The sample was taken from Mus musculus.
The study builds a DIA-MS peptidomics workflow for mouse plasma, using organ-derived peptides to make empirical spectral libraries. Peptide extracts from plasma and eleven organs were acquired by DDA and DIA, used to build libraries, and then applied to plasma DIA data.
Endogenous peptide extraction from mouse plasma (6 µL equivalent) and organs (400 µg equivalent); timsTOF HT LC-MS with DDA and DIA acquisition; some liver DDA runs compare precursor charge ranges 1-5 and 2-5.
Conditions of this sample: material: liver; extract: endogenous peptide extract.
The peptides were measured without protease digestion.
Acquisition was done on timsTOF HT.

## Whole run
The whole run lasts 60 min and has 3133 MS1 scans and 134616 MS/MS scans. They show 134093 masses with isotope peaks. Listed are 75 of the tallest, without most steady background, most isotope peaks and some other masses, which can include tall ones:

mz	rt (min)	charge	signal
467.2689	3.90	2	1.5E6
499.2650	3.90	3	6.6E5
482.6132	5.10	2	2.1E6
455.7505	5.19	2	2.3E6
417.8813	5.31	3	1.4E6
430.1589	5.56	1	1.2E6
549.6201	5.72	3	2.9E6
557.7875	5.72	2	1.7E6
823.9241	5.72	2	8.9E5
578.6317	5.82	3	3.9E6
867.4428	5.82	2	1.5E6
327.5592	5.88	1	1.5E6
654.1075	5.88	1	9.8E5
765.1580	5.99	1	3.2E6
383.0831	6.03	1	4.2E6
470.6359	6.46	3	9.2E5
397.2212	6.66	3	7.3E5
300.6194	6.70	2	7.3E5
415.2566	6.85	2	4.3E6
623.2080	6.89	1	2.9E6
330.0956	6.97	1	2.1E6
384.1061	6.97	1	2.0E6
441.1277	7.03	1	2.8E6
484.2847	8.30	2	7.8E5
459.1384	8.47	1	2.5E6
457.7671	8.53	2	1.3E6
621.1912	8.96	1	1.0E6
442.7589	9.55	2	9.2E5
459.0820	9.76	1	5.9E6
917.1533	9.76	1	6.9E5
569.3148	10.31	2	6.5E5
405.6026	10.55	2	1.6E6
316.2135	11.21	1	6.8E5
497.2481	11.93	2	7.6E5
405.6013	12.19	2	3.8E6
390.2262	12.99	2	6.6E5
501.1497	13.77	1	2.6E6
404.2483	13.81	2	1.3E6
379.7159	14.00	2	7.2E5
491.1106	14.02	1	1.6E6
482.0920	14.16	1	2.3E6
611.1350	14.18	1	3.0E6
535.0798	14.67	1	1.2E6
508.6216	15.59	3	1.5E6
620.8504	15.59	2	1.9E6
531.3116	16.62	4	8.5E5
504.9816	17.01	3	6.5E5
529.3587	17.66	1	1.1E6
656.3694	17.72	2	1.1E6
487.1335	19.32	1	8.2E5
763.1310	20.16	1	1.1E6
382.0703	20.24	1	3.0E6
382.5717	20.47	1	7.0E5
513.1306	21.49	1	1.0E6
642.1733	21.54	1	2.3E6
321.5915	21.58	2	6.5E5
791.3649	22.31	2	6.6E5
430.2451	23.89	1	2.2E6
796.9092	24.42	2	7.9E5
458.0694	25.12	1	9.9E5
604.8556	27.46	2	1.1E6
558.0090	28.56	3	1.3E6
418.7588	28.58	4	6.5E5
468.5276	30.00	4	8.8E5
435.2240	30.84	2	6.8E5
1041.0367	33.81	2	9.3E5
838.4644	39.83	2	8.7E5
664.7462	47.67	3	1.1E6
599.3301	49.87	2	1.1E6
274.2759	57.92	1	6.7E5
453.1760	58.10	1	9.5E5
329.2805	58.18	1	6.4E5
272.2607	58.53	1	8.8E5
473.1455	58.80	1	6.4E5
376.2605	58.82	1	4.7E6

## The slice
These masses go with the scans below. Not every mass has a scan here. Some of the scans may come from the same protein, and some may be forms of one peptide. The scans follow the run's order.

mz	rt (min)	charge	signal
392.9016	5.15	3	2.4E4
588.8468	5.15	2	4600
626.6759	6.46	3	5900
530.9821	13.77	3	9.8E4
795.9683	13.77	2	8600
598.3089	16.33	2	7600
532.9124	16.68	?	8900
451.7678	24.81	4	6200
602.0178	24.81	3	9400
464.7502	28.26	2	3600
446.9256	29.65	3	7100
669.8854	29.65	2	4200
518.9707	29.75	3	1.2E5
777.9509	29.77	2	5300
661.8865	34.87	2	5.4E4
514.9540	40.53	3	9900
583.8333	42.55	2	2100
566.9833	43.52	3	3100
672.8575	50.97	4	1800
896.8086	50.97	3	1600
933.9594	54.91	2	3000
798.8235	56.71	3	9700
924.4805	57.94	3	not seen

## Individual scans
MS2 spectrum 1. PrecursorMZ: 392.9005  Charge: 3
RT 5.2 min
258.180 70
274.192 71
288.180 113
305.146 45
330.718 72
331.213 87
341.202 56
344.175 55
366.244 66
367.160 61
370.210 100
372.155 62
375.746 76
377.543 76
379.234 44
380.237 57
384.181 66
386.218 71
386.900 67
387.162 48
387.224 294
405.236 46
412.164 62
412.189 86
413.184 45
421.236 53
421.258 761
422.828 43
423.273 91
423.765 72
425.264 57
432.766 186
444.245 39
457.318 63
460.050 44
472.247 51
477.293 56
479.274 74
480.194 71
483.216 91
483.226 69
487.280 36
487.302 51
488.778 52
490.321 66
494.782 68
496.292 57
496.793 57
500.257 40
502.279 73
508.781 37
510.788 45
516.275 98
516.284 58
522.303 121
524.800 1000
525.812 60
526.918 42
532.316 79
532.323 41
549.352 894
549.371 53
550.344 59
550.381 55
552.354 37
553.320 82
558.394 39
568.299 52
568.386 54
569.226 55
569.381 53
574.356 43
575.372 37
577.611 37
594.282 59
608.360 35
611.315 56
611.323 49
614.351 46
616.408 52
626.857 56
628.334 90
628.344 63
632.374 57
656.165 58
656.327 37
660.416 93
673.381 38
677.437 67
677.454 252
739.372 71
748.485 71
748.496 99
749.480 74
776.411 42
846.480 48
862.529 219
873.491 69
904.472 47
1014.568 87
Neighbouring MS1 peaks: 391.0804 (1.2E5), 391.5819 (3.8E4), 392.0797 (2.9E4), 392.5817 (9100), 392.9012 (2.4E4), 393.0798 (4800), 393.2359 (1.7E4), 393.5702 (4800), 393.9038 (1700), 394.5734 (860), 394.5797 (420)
Marked peaks:
* 274.192 = y2
* 421.258 = y3
* 549.352 = y4
* 748.485 = y6
* 862.529 = y7
* 288.180 = y7+++
* 496.292 = y8++
* 524.800 = y9++
* 628.344 = b6
* 532.323 = y4-NH3
* 660.416 = y5-NH3
* 330.718 = y5-NH3++
* 487.280 = y8-H2O++
* 516.284 = y9-NH3++
* 412.189 = b4-NH3
* 611.315 = b6-NH3
* 370.210 = b7-NH3++
* 386.900 = precursor-H2O+++
* 387.224 = precursor-NH3+++
* 372.155 = int GENA
* 496.793 = y8++ isotope
Best candidate: KGENAKKFVR - confident, 99%

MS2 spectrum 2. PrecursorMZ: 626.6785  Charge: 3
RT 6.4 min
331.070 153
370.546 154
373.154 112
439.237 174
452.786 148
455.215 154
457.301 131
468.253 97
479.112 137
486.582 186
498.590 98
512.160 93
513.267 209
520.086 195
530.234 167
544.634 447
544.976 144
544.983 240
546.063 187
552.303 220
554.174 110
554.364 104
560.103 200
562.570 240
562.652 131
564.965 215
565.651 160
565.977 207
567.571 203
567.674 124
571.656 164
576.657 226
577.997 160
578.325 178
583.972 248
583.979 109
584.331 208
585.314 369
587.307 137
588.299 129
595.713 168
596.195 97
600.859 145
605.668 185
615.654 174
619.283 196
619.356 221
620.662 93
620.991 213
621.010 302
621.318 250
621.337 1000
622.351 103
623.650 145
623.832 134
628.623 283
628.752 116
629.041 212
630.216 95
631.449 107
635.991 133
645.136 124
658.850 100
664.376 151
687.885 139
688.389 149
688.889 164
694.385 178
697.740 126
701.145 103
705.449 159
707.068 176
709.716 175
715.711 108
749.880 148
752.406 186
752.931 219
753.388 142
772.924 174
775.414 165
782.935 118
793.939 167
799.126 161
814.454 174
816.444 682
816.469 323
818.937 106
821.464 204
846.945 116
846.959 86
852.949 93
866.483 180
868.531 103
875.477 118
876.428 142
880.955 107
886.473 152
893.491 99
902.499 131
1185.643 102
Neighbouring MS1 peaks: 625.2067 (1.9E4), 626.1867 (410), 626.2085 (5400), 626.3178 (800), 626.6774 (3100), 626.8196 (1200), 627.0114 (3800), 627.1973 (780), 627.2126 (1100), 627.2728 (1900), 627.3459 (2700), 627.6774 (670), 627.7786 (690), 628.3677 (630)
Marked peaks:
* 619.283 = y5
* 876.428 = y7
* 846.945 = y14++
* 564.965 = y14+++
* 875.477 = y15++
* 583.972 = y15+++
* 687.885 = b12++
* 752.406 = b13++
* 816.444 = b14++
* 886.473 = b8-NH3
* 620.662 = precursor-H2O+++
* 620.991 = precursor-NH3+++
* 688.389 = b12++ isotope
* 688.889 = b12++ 2nd isotope
Best candidate: KGENAKKFVRTDEKVE - probable, 90%

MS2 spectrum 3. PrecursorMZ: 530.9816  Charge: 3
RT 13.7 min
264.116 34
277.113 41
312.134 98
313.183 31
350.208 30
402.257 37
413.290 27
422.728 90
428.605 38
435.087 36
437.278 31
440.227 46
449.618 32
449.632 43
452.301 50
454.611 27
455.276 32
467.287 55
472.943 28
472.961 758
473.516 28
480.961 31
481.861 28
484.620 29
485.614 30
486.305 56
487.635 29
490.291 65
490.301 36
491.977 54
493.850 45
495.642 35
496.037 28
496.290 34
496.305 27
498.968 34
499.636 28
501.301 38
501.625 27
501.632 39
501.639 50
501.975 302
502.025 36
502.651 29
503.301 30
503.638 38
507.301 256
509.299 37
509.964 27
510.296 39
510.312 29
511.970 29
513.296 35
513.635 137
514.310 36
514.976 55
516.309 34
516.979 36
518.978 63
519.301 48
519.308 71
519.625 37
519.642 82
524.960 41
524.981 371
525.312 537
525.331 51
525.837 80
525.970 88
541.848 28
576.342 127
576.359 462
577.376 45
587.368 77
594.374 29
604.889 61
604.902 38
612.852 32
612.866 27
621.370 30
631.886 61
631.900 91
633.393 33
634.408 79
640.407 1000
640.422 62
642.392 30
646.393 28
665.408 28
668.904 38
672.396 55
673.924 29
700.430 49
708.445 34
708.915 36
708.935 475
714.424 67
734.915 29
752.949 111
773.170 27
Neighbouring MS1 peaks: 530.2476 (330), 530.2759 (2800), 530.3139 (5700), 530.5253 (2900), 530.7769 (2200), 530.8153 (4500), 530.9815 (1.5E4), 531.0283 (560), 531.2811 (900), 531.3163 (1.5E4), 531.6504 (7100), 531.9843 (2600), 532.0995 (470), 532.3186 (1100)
Marked peaks:
* 350.208 = y3
* 634.408 = y5
* 452.301 = y7++
* 525.837 = y8++
* 576.359 = y9++
* 640.407 = y10++
* 708.935 = y11++
* 472.961 = y11+++
* 501.975 = y12+++
* 312.134 = b3
* 440.227 = b4
* 422.728 = b7++
* 621.370 = b10++
* 631.886 = y10-NH3++
* 700.430 = y11-NH3++
* 612.852 = b10-NH3++
* 524.981 = precursor-H2O+++
* 525.312 = precursor-NH3+++
Best candidate: SSHKTFRIKRFLA - confident, 99%

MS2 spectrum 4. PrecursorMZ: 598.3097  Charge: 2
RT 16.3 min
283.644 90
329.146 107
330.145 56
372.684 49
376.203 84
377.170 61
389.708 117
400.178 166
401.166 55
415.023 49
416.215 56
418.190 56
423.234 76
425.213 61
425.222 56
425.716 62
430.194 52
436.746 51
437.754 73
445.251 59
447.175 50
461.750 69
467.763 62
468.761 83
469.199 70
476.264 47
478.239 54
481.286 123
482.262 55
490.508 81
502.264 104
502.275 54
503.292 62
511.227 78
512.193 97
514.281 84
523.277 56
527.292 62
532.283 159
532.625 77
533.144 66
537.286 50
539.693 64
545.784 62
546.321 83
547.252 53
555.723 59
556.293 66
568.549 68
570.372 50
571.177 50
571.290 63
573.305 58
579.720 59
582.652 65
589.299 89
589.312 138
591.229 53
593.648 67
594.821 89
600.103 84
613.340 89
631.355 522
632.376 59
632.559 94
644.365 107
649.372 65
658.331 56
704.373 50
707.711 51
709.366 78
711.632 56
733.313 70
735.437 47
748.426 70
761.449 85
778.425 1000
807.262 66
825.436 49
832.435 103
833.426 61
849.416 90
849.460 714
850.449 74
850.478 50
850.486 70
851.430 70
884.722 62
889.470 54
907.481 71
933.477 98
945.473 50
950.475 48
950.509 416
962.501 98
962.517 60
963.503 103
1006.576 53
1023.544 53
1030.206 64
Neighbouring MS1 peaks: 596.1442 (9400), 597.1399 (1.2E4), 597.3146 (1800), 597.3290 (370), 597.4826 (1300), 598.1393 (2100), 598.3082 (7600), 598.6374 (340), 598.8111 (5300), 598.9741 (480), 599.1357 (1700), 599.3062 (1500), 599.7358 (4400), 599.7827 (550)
Marked peaks:
* 503.292 = y4
* 631.355 = y5
* 778.425 = y6
* 389.708 = y6++
* 849.460 = y7
* 950.509 = y8
* 418.190 = b5
* 849.416 = b8
* 425.213 = b8++
* 962.501 = b9
* 532.283 = b10++
* 613.340 = y5-H2O
* 832.435 = y7-NH3
* 933.477 = y8-NH3
* 502.275 = y9-H2O++
* 545.784 = y10-H2O++
* 329.146 = b4-H2O
* 400.178 = b5-H2O
* 547.252 = b6-H2O
* 416.215 = b8-H2O++
* 945.473 = b9-NH3
* 523.277 = b10-H2O++
* 589.299 = precursor-H2O++
* 425.716 = b8++ isotope
* 963.503 = b9 isotope
Best candidate: SSATAFQRITN - confident, 99%

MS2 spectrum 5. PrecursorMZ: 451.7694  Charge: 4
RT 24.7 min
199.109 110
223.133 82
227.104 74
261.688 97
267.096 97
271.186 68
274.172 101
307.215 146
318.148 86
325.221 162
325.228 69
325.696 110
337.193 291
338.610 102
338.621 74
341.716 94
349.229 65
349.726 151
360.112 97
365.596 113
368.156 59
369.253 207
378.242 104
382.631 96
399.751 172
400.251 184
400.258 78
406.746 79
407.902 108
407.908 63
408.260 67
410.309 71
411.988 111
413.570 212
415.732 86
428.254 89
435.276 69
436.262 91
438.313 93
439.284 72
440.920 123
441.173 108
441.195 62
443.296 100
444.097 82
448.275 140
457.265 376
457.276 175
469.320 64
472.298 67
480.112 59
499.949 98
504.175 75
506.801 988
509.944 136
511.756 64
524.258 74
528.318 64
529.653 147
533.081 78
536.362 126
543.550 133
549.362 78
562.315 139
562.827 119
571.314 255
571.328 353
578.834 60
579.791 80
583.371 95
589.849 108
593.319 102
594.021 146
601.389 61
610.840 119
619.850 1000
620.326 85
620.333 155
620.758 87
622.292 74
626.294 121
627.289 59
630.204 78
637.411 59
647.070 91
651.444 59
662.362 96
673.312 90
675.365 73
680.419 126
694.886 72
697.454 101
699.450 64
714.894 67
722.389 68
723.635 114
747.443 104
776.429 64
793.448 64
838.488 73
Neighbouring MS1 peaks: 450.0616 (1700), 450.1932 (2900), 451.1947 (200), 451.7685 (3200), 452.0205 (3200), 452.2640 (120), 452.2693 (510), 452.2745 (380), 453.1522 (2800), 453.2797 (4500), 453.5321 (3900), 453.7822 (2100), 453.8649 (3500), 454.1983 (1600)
Marked peaks:
* 697.454 = y6
* 349.229 = y6++
* 399.751 = y7++
* 457.265 = y8++
* 506.801 = y9++
* 571.314 = y10++
* 619.850 = y11++
* 413.570 = y11+++
* 325.221 = b3
* 438.313 = b4
* 583.371 = y5-NH3
* 680.419 = y6-NH3
* 562.315 = y10-H2O++
* 610.840 = y11-H2O++
* 675.365 = y12-NH3++
* 307.215 = b3-H2O
Best candidate: PKVIQPEVDTPLGRVR - confident, 99%

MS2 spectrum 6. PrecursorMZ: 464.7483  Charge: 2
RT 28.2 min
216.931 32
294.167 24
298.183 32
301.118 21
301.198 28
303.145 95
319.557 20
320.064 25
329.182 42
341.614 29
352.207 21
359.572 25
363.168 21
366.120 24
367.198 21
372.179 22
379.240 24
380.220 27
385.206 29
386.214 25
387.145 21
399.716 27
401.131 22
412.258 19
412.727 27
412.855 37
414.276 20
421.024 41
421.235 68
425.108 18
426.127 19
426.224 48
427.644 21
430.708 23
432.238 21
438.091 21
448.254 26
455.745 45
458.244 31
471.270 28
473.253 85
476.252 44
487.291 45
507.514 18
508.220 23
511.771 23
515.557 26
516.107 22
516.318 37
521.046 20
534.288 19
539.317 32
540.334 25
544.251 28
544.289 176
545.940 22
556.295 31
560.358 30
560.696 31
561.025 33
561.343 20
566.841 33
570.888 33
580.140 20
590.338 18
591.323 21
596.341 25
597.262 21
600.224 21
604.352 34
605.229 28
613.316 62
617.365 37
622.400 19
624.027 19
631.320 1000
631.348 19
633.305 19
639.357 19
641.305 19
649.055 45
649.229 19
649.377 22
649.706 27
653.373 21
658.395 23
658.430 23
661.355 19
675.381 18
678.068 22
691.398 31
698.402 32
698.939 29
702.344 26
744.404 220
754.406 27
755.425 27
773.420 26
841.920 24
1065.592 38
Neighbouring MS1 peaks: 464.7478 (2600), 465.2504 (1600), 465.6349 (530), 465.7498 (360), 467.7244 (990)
Marked peaks:
* 303.145 = y2
* 473.253 = y4
* 544.289 = y5
* 631.320 = y6
* 744.404 = y7
* 421.235 = y8++
* 385.206 = b4
* 773.420 = b8
* 613.316 = y6-H2O
* 367.198 = b4-H2O
* 455.745 = precursor-H2O++
* 329.182 = int ISAG
* 539.317 = int PISAGL
Best candidate: SPISAGLFH - confident, 99%

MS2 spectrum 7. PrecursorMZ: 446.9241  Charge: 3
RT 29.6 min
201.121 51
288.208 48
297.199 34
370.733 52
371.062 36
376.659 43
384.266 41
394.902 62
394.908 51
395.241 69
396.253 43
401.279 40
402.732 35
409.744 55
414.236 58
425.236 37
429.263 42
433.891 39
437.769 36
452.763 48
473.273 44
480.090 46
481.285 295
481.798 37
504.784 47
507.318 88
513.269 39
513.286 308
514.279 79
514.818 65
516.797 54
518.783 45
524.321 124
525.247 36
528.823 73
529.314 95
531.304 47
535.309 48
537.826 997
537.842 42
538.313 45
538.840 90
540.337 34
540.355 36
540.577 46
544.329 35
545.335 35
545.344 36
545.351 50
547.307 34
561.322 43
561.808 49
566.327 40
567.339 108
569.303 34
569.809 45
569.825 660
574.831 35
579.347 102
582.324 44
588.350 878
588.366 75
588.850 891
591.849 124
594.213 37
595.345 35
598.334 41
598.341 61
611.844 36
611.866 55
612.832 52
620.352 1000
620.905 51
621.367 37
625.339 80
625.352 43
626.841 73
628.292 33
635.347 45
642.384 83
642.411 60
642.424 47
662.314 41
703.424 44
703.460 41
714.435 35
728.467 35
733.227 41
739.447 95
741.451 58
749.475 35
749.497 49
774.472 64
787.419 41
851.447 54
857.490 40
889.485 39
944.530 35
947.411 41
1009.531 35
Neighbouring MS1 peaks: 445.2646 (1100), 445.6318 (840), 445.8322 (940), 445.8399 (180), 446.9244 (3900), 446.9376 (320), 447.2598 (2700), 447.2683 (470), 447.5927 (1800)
Marked peaks:
* 288.208 = y2
* 396.253 = y6++
* 513.286 = y8++
* 569.825 = y9++
* 620.352 = y10++
* 201.121 = b2
* 384.266 = y3-NH3
* 540.355 = y4-NH3
* 703.424 = y5-NH3
* 774.472 = y6-NH3
* 481.285 = y8-CH4SO++
* 537.826 = y9-CH4SO++
* 561.322 = y9-NH3++
* 588.350 = y10-CH4SO++
* 611.844 = y10-NH3++
* 588.850 = y10-CH4SO++ isotope
Best candidate: VTLSM(ox)AYRLLR - confident, 98%

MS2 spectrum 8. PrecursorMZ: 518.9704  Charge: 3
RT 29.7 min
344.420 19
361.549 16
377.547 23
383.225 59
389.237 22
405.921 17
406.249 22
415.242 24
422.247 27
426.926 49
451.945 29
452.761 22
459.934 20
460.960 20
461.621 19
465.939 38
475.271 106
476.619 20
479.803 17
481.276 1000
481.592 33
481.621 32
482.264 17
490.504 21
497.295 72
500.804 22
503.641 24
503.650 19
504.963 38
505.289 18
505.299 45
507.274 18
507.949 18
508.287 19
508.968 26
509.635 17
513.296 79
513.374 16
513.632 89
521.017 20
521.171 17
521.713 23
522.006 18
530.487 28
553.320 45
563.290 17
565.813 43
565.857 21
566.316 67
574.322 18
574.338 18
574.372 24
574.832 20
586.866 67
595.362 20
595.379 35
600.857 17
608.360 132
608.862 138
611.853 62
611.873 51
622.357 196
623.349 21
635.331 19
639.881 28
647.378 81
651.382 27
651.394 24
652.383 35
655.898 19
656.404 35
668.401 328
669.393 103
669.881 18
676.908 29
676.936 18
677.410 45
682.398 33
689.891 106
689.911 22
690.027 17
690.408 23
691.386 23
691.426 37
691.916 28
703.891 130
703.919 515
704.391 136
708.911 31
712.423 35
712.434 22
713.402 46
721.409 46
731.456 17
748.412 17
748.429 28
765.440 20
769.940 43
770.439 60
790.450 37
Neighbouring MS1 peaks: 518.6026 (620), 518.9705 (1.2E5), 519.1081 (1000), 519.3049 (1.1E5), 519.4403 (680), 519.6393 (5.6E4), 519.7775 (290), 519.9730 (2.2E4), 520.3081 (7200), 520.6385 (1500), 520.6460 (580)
Marked peaks:
* 651.382 = y5
* 595.379 = y9++
* 676.908 = y10++
* 712.434 = y11++
* 635.331 = b5
* 748.412 = b6
* 452.761 = b7++
* 574.322 = b9++
* 790.450 = y6-NH3
* 586.866 = y9-NH3++
* 668.401 = y10-NH3++
* 703.919 = y11-NH3++
* 565.813 = b9-NH3++
* 622.357 = b10-NH3++
* 703.891 = b11-NH3++
* 513.296 = precursor-NH3+++
* 513.632 = precursor-NH3+++ isotope
* 677.410 = y10++ isotope
* 704.391 = b11-NH3++ isotope
Best candidate: MAYRLLRSRLYL - probable, 90%

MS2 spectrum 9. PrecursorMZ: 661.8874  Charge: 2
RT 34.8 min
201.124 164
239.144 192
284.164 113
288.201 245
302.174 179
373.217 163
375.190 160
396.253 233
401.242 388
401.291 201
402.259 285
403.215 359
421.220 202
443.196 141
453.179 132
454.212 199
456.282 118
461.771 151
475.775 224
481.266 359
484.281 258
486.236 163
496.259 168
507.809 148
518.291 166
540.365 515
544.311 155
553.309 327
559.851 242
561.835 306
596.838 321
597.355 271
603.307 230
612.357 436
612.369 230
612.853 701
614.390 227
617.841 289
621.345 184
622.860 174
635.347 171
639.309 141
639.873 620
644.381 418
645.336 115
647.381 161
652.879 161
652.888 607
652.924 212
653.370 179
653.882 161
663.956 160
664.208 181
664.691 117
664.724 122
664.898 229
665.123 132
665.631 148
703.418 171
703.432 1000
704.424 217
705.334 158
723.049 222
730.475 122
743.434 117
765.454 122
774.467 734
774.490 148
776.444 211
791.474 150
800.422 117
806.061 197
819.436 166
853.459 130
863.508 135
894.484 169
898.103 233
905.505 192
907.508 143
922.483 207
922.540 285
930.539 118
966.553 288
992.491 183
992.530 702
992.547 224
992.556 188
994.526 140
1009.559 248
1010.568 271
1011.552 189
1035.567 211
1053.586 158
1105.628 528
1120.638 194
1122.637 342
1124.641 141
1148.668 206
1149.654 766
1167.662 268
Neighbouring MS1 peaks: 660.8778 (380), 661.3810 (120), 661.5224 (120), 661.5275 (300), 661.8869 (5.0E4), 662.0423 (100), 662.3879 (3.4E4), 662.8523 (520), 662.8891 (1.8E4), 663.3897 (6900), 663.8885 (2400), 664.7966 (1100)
Against scan 7, this peptide measures about 15.99 Da lighter. Shared peaks include that scan's b2, y2 and y6++. Moved by the same mass, divided by the ion's charge: scan 7's y9++ to 561.835, y10++ to 612.357.
Marked peaks:
* 288.201 = y2
* 401.291 = y3
* 791.474 = y6
* 396.253 = y6++
* 922.540 = y7
* 461.771 = y7++
* 1009.559 = y8
* 1122.637 = y9
* 561.835 = y9++
* 612.357 = y10++
* 201.124 = b2
* 401.242 = b4
* 603.307 = b6
* 922.483 = b8
* 1035.567 = b9
* 518.291 = b9++
* 1148.668 = b10
* 540.365 = y4-NH3
* 703.418 = y5-NH3
* 774.467 = y6-NH3
* 905.505 = y7-NH3
* 992.530 = y8-NH3
* 1105.628 = y9-NH3
* 553.309 = y9-NH3++
* 652.879 = precursor-H2O++
* 653.370 = precursor-NH3++
* 284.164 = int TLS-H2O
* 302.174 = int TLS
* 1010.568 = y8 isotope
Best candidate: VTLSMAYRLLR - confident, 99%

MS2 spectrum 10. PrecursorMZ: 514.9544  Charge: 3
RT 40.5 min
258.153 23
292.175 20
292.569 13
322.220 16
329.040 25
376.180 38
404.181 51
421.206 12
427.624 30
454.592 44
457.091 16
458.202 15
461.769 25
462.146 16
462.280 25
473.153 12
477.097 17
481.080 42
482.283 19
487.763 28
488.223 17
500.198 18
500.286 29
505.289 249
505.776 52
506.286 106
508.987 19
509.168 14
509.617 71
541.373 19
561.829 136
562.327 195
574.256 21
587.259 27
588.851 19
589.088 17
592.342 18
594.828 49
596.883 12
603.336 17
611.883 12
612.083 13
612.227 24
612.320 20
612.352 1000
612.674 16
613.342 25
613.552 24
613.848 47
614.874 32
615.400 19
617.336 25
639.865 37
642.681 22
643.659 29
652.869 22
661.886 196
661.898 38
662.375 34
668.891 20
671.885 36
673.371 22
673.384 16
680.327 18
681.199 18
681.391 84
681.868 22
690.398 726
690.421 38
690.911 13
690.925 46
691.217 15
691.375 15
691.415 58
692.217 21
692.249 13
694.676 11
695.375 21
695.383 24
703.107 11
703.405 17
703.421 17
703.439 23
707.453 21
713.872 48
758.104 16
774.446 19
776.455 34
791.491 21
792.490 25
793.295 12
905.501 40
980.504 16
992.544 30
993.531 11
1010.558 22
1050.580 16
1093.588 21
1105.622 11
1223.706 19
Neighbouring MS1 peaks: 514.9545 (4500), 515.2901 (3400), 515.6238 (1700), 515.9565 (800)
Against scan 9, the neutral mass is about 220.08 Da heavier. Shared peaks include scan 9's y6, y7++, y9++ and y10++. Moved by the same mass: that scan's b2 to 421.206 (b4 here).
Marked peaks:
* 791.491 = y6
* 461.769 = y7++
* 505.289 = y8++
* 561.829 = y9++
* 1223.706 = y10
* 612.352 = y10++
* 661.886 = y11++
* 690.398 = y12++
* 421.206 = b4
* 703.421 = y5-NH3
* 905.501 = y7-NH3
* 992.544 = y8-NH3
* 1105.622 = y9-NH3
* 681.391 = y12-H2O++
Best candidate: YGVTLSMAYRLLR - confident, 99%

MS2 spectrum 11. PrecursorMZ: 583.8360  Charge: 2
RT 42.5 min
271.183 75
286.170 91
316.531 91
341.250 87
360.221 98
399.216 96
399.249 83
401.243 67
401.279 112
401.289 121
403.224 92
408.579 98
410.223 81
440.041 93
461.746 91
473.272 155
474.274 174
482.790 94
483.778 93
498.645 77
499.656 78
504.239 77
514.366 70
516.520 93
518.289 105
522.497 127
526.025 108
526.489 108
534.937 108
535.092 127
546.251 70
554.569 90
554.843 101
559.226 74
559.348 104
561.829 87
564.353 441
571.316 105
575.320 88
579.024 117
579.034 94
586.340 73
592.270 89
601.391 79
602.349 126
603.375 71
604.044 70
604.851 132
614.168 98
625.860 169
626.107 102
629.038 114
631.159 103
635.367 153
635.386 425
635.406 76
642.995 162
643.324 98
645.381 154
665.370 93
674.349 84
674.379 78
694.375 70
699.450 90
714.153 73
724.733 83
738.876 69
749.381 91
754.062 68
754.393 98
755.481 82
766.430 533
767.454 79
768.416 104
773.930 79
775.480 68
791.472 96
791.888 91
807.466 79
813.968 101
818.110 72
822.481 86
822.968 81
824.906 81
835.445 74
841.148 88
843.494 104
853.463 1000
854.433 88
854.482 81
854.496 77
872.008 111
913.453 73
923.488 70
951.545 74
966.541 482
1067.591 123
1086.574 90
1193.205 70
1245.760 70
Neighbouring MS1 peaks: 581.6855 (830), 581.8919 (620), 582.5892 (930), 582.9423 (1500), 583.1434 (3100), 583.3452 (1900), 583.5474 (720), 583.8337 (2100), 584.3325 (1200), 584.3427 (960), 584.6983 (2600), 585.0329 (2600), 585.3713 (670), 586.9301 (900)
Compared with scan 9, this peptide measures about 156.10 Da lighter. Recurring here: that scan's b4 and b9++. Shifted by that mass, divided by the ion's charge: that scan's y6 to 635.386 (y5 here), y7 to 766.430 (y6 here), y8 to 853.463 (y7 here), y9 to 966.541 (y8 here), y9++ to 483.778 (y8++ here).
Marked peaks:
* 401.289 = y3
* 564.353 = y4
* 635.386 = y5
* 766.430 = y6
* 853.463 = y7
* 966.541 = y8
* 483.778 = y8++
* 1067.591 = y9
* 401.243 = b4
* 461.746 = b8++
* 518.289 = b9++
* 835.445 = y7-H2O
* 575.320 = precursor-NH3++
Best candidate: VTLSMAYRLL - confident, 99%

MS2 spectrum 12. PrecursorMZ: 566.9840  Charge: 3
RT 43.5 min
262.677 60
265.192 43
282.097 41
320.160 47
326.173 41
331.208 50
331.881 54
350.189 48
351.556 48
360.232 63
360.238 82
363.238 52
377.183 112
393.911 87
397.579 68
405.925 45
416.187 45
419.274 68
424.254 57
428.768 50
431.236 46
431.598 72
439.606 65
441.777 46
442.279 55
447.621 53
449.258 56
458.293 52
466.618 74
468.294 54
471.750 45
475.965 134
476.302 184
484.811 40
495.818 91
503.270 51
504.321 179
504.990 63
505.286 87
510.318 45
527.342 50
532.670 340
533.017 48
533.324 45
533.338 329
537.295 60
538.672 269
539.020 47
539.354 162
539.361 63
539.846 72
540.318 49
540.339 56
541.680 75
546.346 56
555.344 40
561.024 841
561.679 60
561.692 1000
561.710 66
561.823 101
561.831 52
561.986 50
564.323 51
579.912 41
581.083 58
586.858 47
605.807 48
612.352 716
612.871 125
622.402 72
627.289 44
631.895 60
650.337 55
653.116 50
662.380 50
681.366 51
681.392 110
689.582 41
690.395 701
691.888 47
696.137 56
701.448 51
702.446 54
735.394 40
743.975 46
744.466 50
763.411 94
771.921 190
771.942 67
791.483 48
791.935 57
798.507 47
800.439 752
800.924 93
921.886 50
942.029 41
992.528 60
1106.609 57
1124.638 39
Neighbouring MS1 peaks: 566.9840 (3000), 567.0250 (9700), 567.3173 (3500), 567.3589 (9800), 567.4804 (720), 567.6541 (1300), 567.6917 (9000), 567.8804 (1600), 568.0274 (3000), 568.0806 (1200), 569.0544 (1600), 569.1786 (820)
Compared with scan 10, this peptide measures about 156.09 Da heavier. Shared peaks include scan 10's y6, y8++, y9++ and y10++.
Marked peaks:
* 791.483 = y6
* 505.286 = y8++
* 561.823 = y9++
* 612.352 = y10++
* 771.921 = y13++
* 800.439 = y14++
* 320.160 = b3
* 377.183 = b4
* 690.395 = b7
* 992.528 = y8-NH3
* 681.392 = y12-H2O++
* 763.411 = y13-NH3++
* 791.935 = y14-NH3++
Best candidate: VGYGVTLSMAYRLLR - confident, 99%

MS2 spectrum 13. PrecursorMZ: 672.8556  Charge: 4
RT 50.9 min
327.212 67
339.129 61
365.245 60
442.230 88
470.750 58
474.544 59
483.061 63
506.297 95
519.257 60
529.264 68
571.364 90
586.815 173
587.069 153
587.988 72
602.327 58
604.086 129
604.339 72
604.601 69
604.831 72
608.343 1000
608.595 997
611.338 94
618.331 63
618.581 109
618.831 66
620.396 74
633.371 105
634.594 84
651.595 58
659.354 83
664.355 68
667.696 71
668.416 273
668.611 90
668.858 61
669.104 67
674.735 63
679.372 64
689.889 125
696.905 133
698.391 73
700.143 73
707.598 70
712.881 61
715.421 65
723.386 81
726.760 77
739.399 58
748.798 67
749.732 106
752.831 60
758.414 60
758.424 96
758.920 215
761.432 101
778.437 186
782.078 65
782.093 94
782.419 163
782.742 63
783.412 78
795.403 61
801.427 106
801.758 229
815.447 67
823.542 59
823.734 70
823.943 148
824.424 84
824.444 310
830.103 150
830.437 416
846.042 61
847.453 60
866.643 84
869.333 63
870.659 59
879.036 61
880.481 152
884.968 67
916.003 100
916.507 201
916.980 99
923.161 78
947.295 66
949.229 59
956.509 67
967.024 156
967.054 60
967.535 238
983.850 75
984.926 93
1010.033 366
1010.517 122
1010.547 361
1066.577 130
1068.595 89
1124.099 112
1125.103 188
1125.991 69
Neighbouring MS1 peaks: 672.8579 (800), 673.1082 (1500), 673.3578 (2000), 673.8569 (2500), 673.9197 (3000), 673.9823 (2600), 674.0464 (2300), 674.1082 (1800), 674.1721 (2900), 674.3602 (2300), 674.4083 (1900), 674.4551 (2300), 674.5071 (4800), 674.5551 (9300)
Marked peaks:
* 659.354 = y5
* 815.447 = y7
* 689.889 = y11++
* 758.424 = y12++
* 823.943 = y13++
* 880.481 = y14++
* 916.003 = y15++
* 1010.033 = y17++
* 1066.577 = y18++
* 1124.099 = y19++
* 749.732 = y19+++
* 782.078 = y20+++
* 830.103 = y22+++
* 442.230 = b5
* 668.611 = precursor-NH3++++
* 668.858 = precursor-NH3++++ isotope
* 669.104 = precursor-NH3++++ 2nd isotope
* 782.419 = y20+++ isotope
* 830.437 = y22+++ isotope
* 916.507 = y15++ isotope
Best candidate: SLSGPDLSTALMHFRIFVGARIYH - confident, 99%

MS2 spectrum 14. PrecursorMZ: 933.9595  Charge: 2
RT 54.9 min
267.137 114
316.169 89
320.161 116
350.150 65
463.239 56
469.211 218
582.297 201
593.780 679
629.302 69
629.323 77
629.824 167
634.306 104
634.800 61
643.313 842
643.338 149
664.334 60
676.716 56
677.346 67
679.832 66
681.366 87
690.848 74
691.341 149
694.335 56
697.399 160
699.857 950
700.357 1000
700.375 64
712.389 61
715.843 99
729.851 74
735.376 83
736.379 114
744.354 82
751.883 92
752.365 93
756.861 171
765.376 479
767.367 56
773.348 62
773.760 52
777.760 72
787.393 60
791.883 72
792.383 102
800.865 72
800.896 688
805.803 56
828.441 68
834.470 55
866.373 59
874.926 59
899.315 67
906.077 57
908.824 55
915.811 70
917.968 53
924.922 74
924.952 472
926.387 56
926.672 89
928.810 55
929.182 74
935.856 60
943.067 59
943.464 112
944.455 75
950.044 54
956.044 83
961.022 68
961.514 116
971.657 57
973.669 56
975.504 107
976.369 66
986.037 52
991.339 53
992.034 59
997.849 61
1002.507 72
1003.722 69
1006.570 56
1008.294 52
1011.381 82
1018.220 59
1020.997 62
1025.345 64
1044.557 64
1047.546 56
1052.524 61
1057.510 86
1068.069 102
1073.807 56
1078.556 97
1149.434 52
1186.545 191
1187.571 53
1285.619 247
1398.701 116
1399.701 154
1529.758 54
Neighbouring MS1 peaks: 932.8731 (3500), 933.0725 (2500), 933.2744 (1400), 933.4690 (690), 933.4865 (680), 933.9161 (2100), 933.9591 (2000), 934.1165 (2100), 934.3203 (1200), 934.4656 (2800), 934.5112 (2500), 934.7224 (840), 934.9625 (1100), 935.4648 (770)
Marked peaks:
* 267.137 = y2
* 469.211 = y4
* 582.297 = y5
* 681.366 = y6
* 697.399 = b6
* 828.441 = b7
* 943.464 = b8
* 1057.510 = b9
* 1186.545 = b10
* 593.780 = b10++
* 1285.619 = b11
* 643.313 = b11++
* 1398.701 = b12
* 699.857 = b12++
* 1529.758 = b13
* 765.376 = b13++
* 800.896 = b14++
* 320.161 = y3-H2O
* 634.306 = b11-H2O++
* 634.800 = b11-NH3++
* 690.848 = b12-H2O++
* 691.341 = b12-NH3++
* 756.861 = b13-NH3++
* 791.883 = b14-H2O++
* 924.952 = precursor-H2O++
* 316.169 = int LMA
* 463.239 = int LMAF
* 700.357 = b12++ isotope
* 792.383 = b14-H2O++ isotope
* 1399.701 = b12 isotope
Best candidate: ADLRQLMDNEVLMAFT - confident, 99%

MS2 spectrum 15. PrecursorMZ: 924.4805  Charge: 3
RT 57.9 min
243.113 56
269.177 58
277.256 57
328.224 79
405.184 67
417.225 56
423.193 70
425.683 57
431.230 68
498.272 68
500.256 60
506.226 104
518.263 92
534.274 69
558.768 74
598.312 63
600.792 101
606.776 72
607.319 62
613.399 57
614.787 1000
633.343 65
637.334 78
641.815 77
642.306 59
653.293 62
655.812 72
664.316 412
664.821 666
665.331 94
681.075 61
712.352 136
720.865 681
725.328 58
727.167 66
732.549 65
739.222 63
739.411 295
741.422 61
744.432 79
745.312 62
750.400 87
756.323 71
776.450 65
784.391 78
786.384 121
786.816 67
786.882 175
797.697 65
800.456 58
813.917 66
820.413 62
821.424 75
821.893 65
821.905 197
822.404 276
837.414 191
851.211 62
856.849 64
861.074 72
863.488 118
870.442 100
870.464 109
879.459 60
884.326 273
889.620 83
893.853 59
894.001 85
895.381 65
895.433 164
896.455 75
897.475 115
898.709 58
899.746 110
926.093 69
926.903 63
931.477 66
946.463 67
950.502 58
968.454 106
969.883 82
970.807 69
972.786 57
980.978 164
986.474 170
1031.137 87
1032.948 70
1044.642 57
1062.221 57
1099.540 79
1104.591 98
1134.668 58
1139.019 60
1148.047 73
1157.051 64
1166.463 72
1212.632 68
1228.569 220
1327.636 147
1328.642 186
Marked peaks:
* 498.272 = b4
* 739.411 = b6
* 870.442 = b7
* 1228.569 = b10
* 614.787 = b10++
* 1327.636 = b11
* 664.316 = b11++
* 720.865 = b12++
* 786.384 = b13++
* 821.905 = b14++
* 895.433 = b15++
* 1157.051 = b20++
* 328.224 = y3-H2O
* 613.399 = y6-H2O
* 776.450 = y7-H2O
* 863.488 = y8-H2O
* 968.454 = b8-NH3
* 655.812 = b11-NH3++
* 712.352 = b12-NH3++
* 1148.047 = b20-H2O++
* 664.821 = b11++ isotope
* 786.882 = b13++ isotope
* 822.404 = b14++ isotope
* 1328.642 = b11 isotope
Best candidate: (ac)-ADLRQLMDNEVLMAFTSYATIILT - probable, 90%

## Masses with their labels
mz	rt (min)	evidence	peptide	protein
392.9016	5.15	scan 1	KGENAKKFVR	Mgst1
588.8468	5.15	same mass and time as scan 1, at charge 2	KGENAKKFVR	Mgst1
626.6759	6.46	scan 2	KGENAKKFVRTDEKVE	Mgst1
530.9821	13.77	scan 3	SSHKTFRIKRFLA	Rpl39
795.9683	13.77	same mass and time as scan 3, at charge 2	SSHKTFRIKRFLA	Rpl39
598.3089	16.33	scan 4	SSATAFQRITN	Mgst1
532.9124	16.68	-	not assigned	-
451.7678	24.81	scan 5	PKVIQPEVDTPLGRVR	Ces3b
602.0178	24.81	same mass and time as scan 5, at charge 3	PKVIQPEVDTPLGRVR	Ces3b
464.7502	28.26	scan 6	SPISAGLFH	Ces3b
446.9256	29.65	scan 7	VTLSM(ox)AYRLLR	Mgst1
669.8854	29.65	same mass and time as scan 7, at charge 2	VTLSM(ox)AYRLLR	Mgst1
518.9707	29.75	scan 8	MAYRLLRSRLYL	Mgst1
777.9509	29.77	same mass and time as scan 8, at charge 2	MAYRLLRSRLYL	Mgst1
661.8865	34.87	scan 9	VTLSMAYRLLR	Mgst1
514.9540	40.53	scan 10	YGVTLSMAYRLLR	Mgst1
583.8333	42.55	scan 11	VTLSMAYRLL	Mgst1
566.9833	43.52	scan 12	VGYGVTLSMAYRLLR	Mgst1
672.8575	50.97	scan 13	SLSGPDLSTALMHFRIFVGARIYH	Mgst1
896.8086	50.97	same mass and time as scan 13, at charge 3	SLSGPDLSTALMHFRIFVGARIYH	Mgst1
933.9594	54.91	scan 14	ADLRQLMDNEVLMAFT	Mgst1
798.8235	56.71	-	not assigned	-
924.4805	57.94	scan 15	(ac)-ADLRQLMDNEVLMAFTSYATIILT	Mgst1

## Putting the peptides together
- Scans 1, 2, 4, 7, 8, 9, 10, 11, 12, 13, 14 and 15: 11 peptides of Microsomal glutathione S-transferase 1 (Mgst1, Q91VS7). These scans cover residues 2-25, 31-41, 55-70, 94-117 and 136-155 of its 155 residues.
- Scans 5 and 6: 2 peptides of Carboxylesterase 3B (Ces3b, Q8VCU1). These scans cover residues 32-47 and 244-252 of its 571 residues.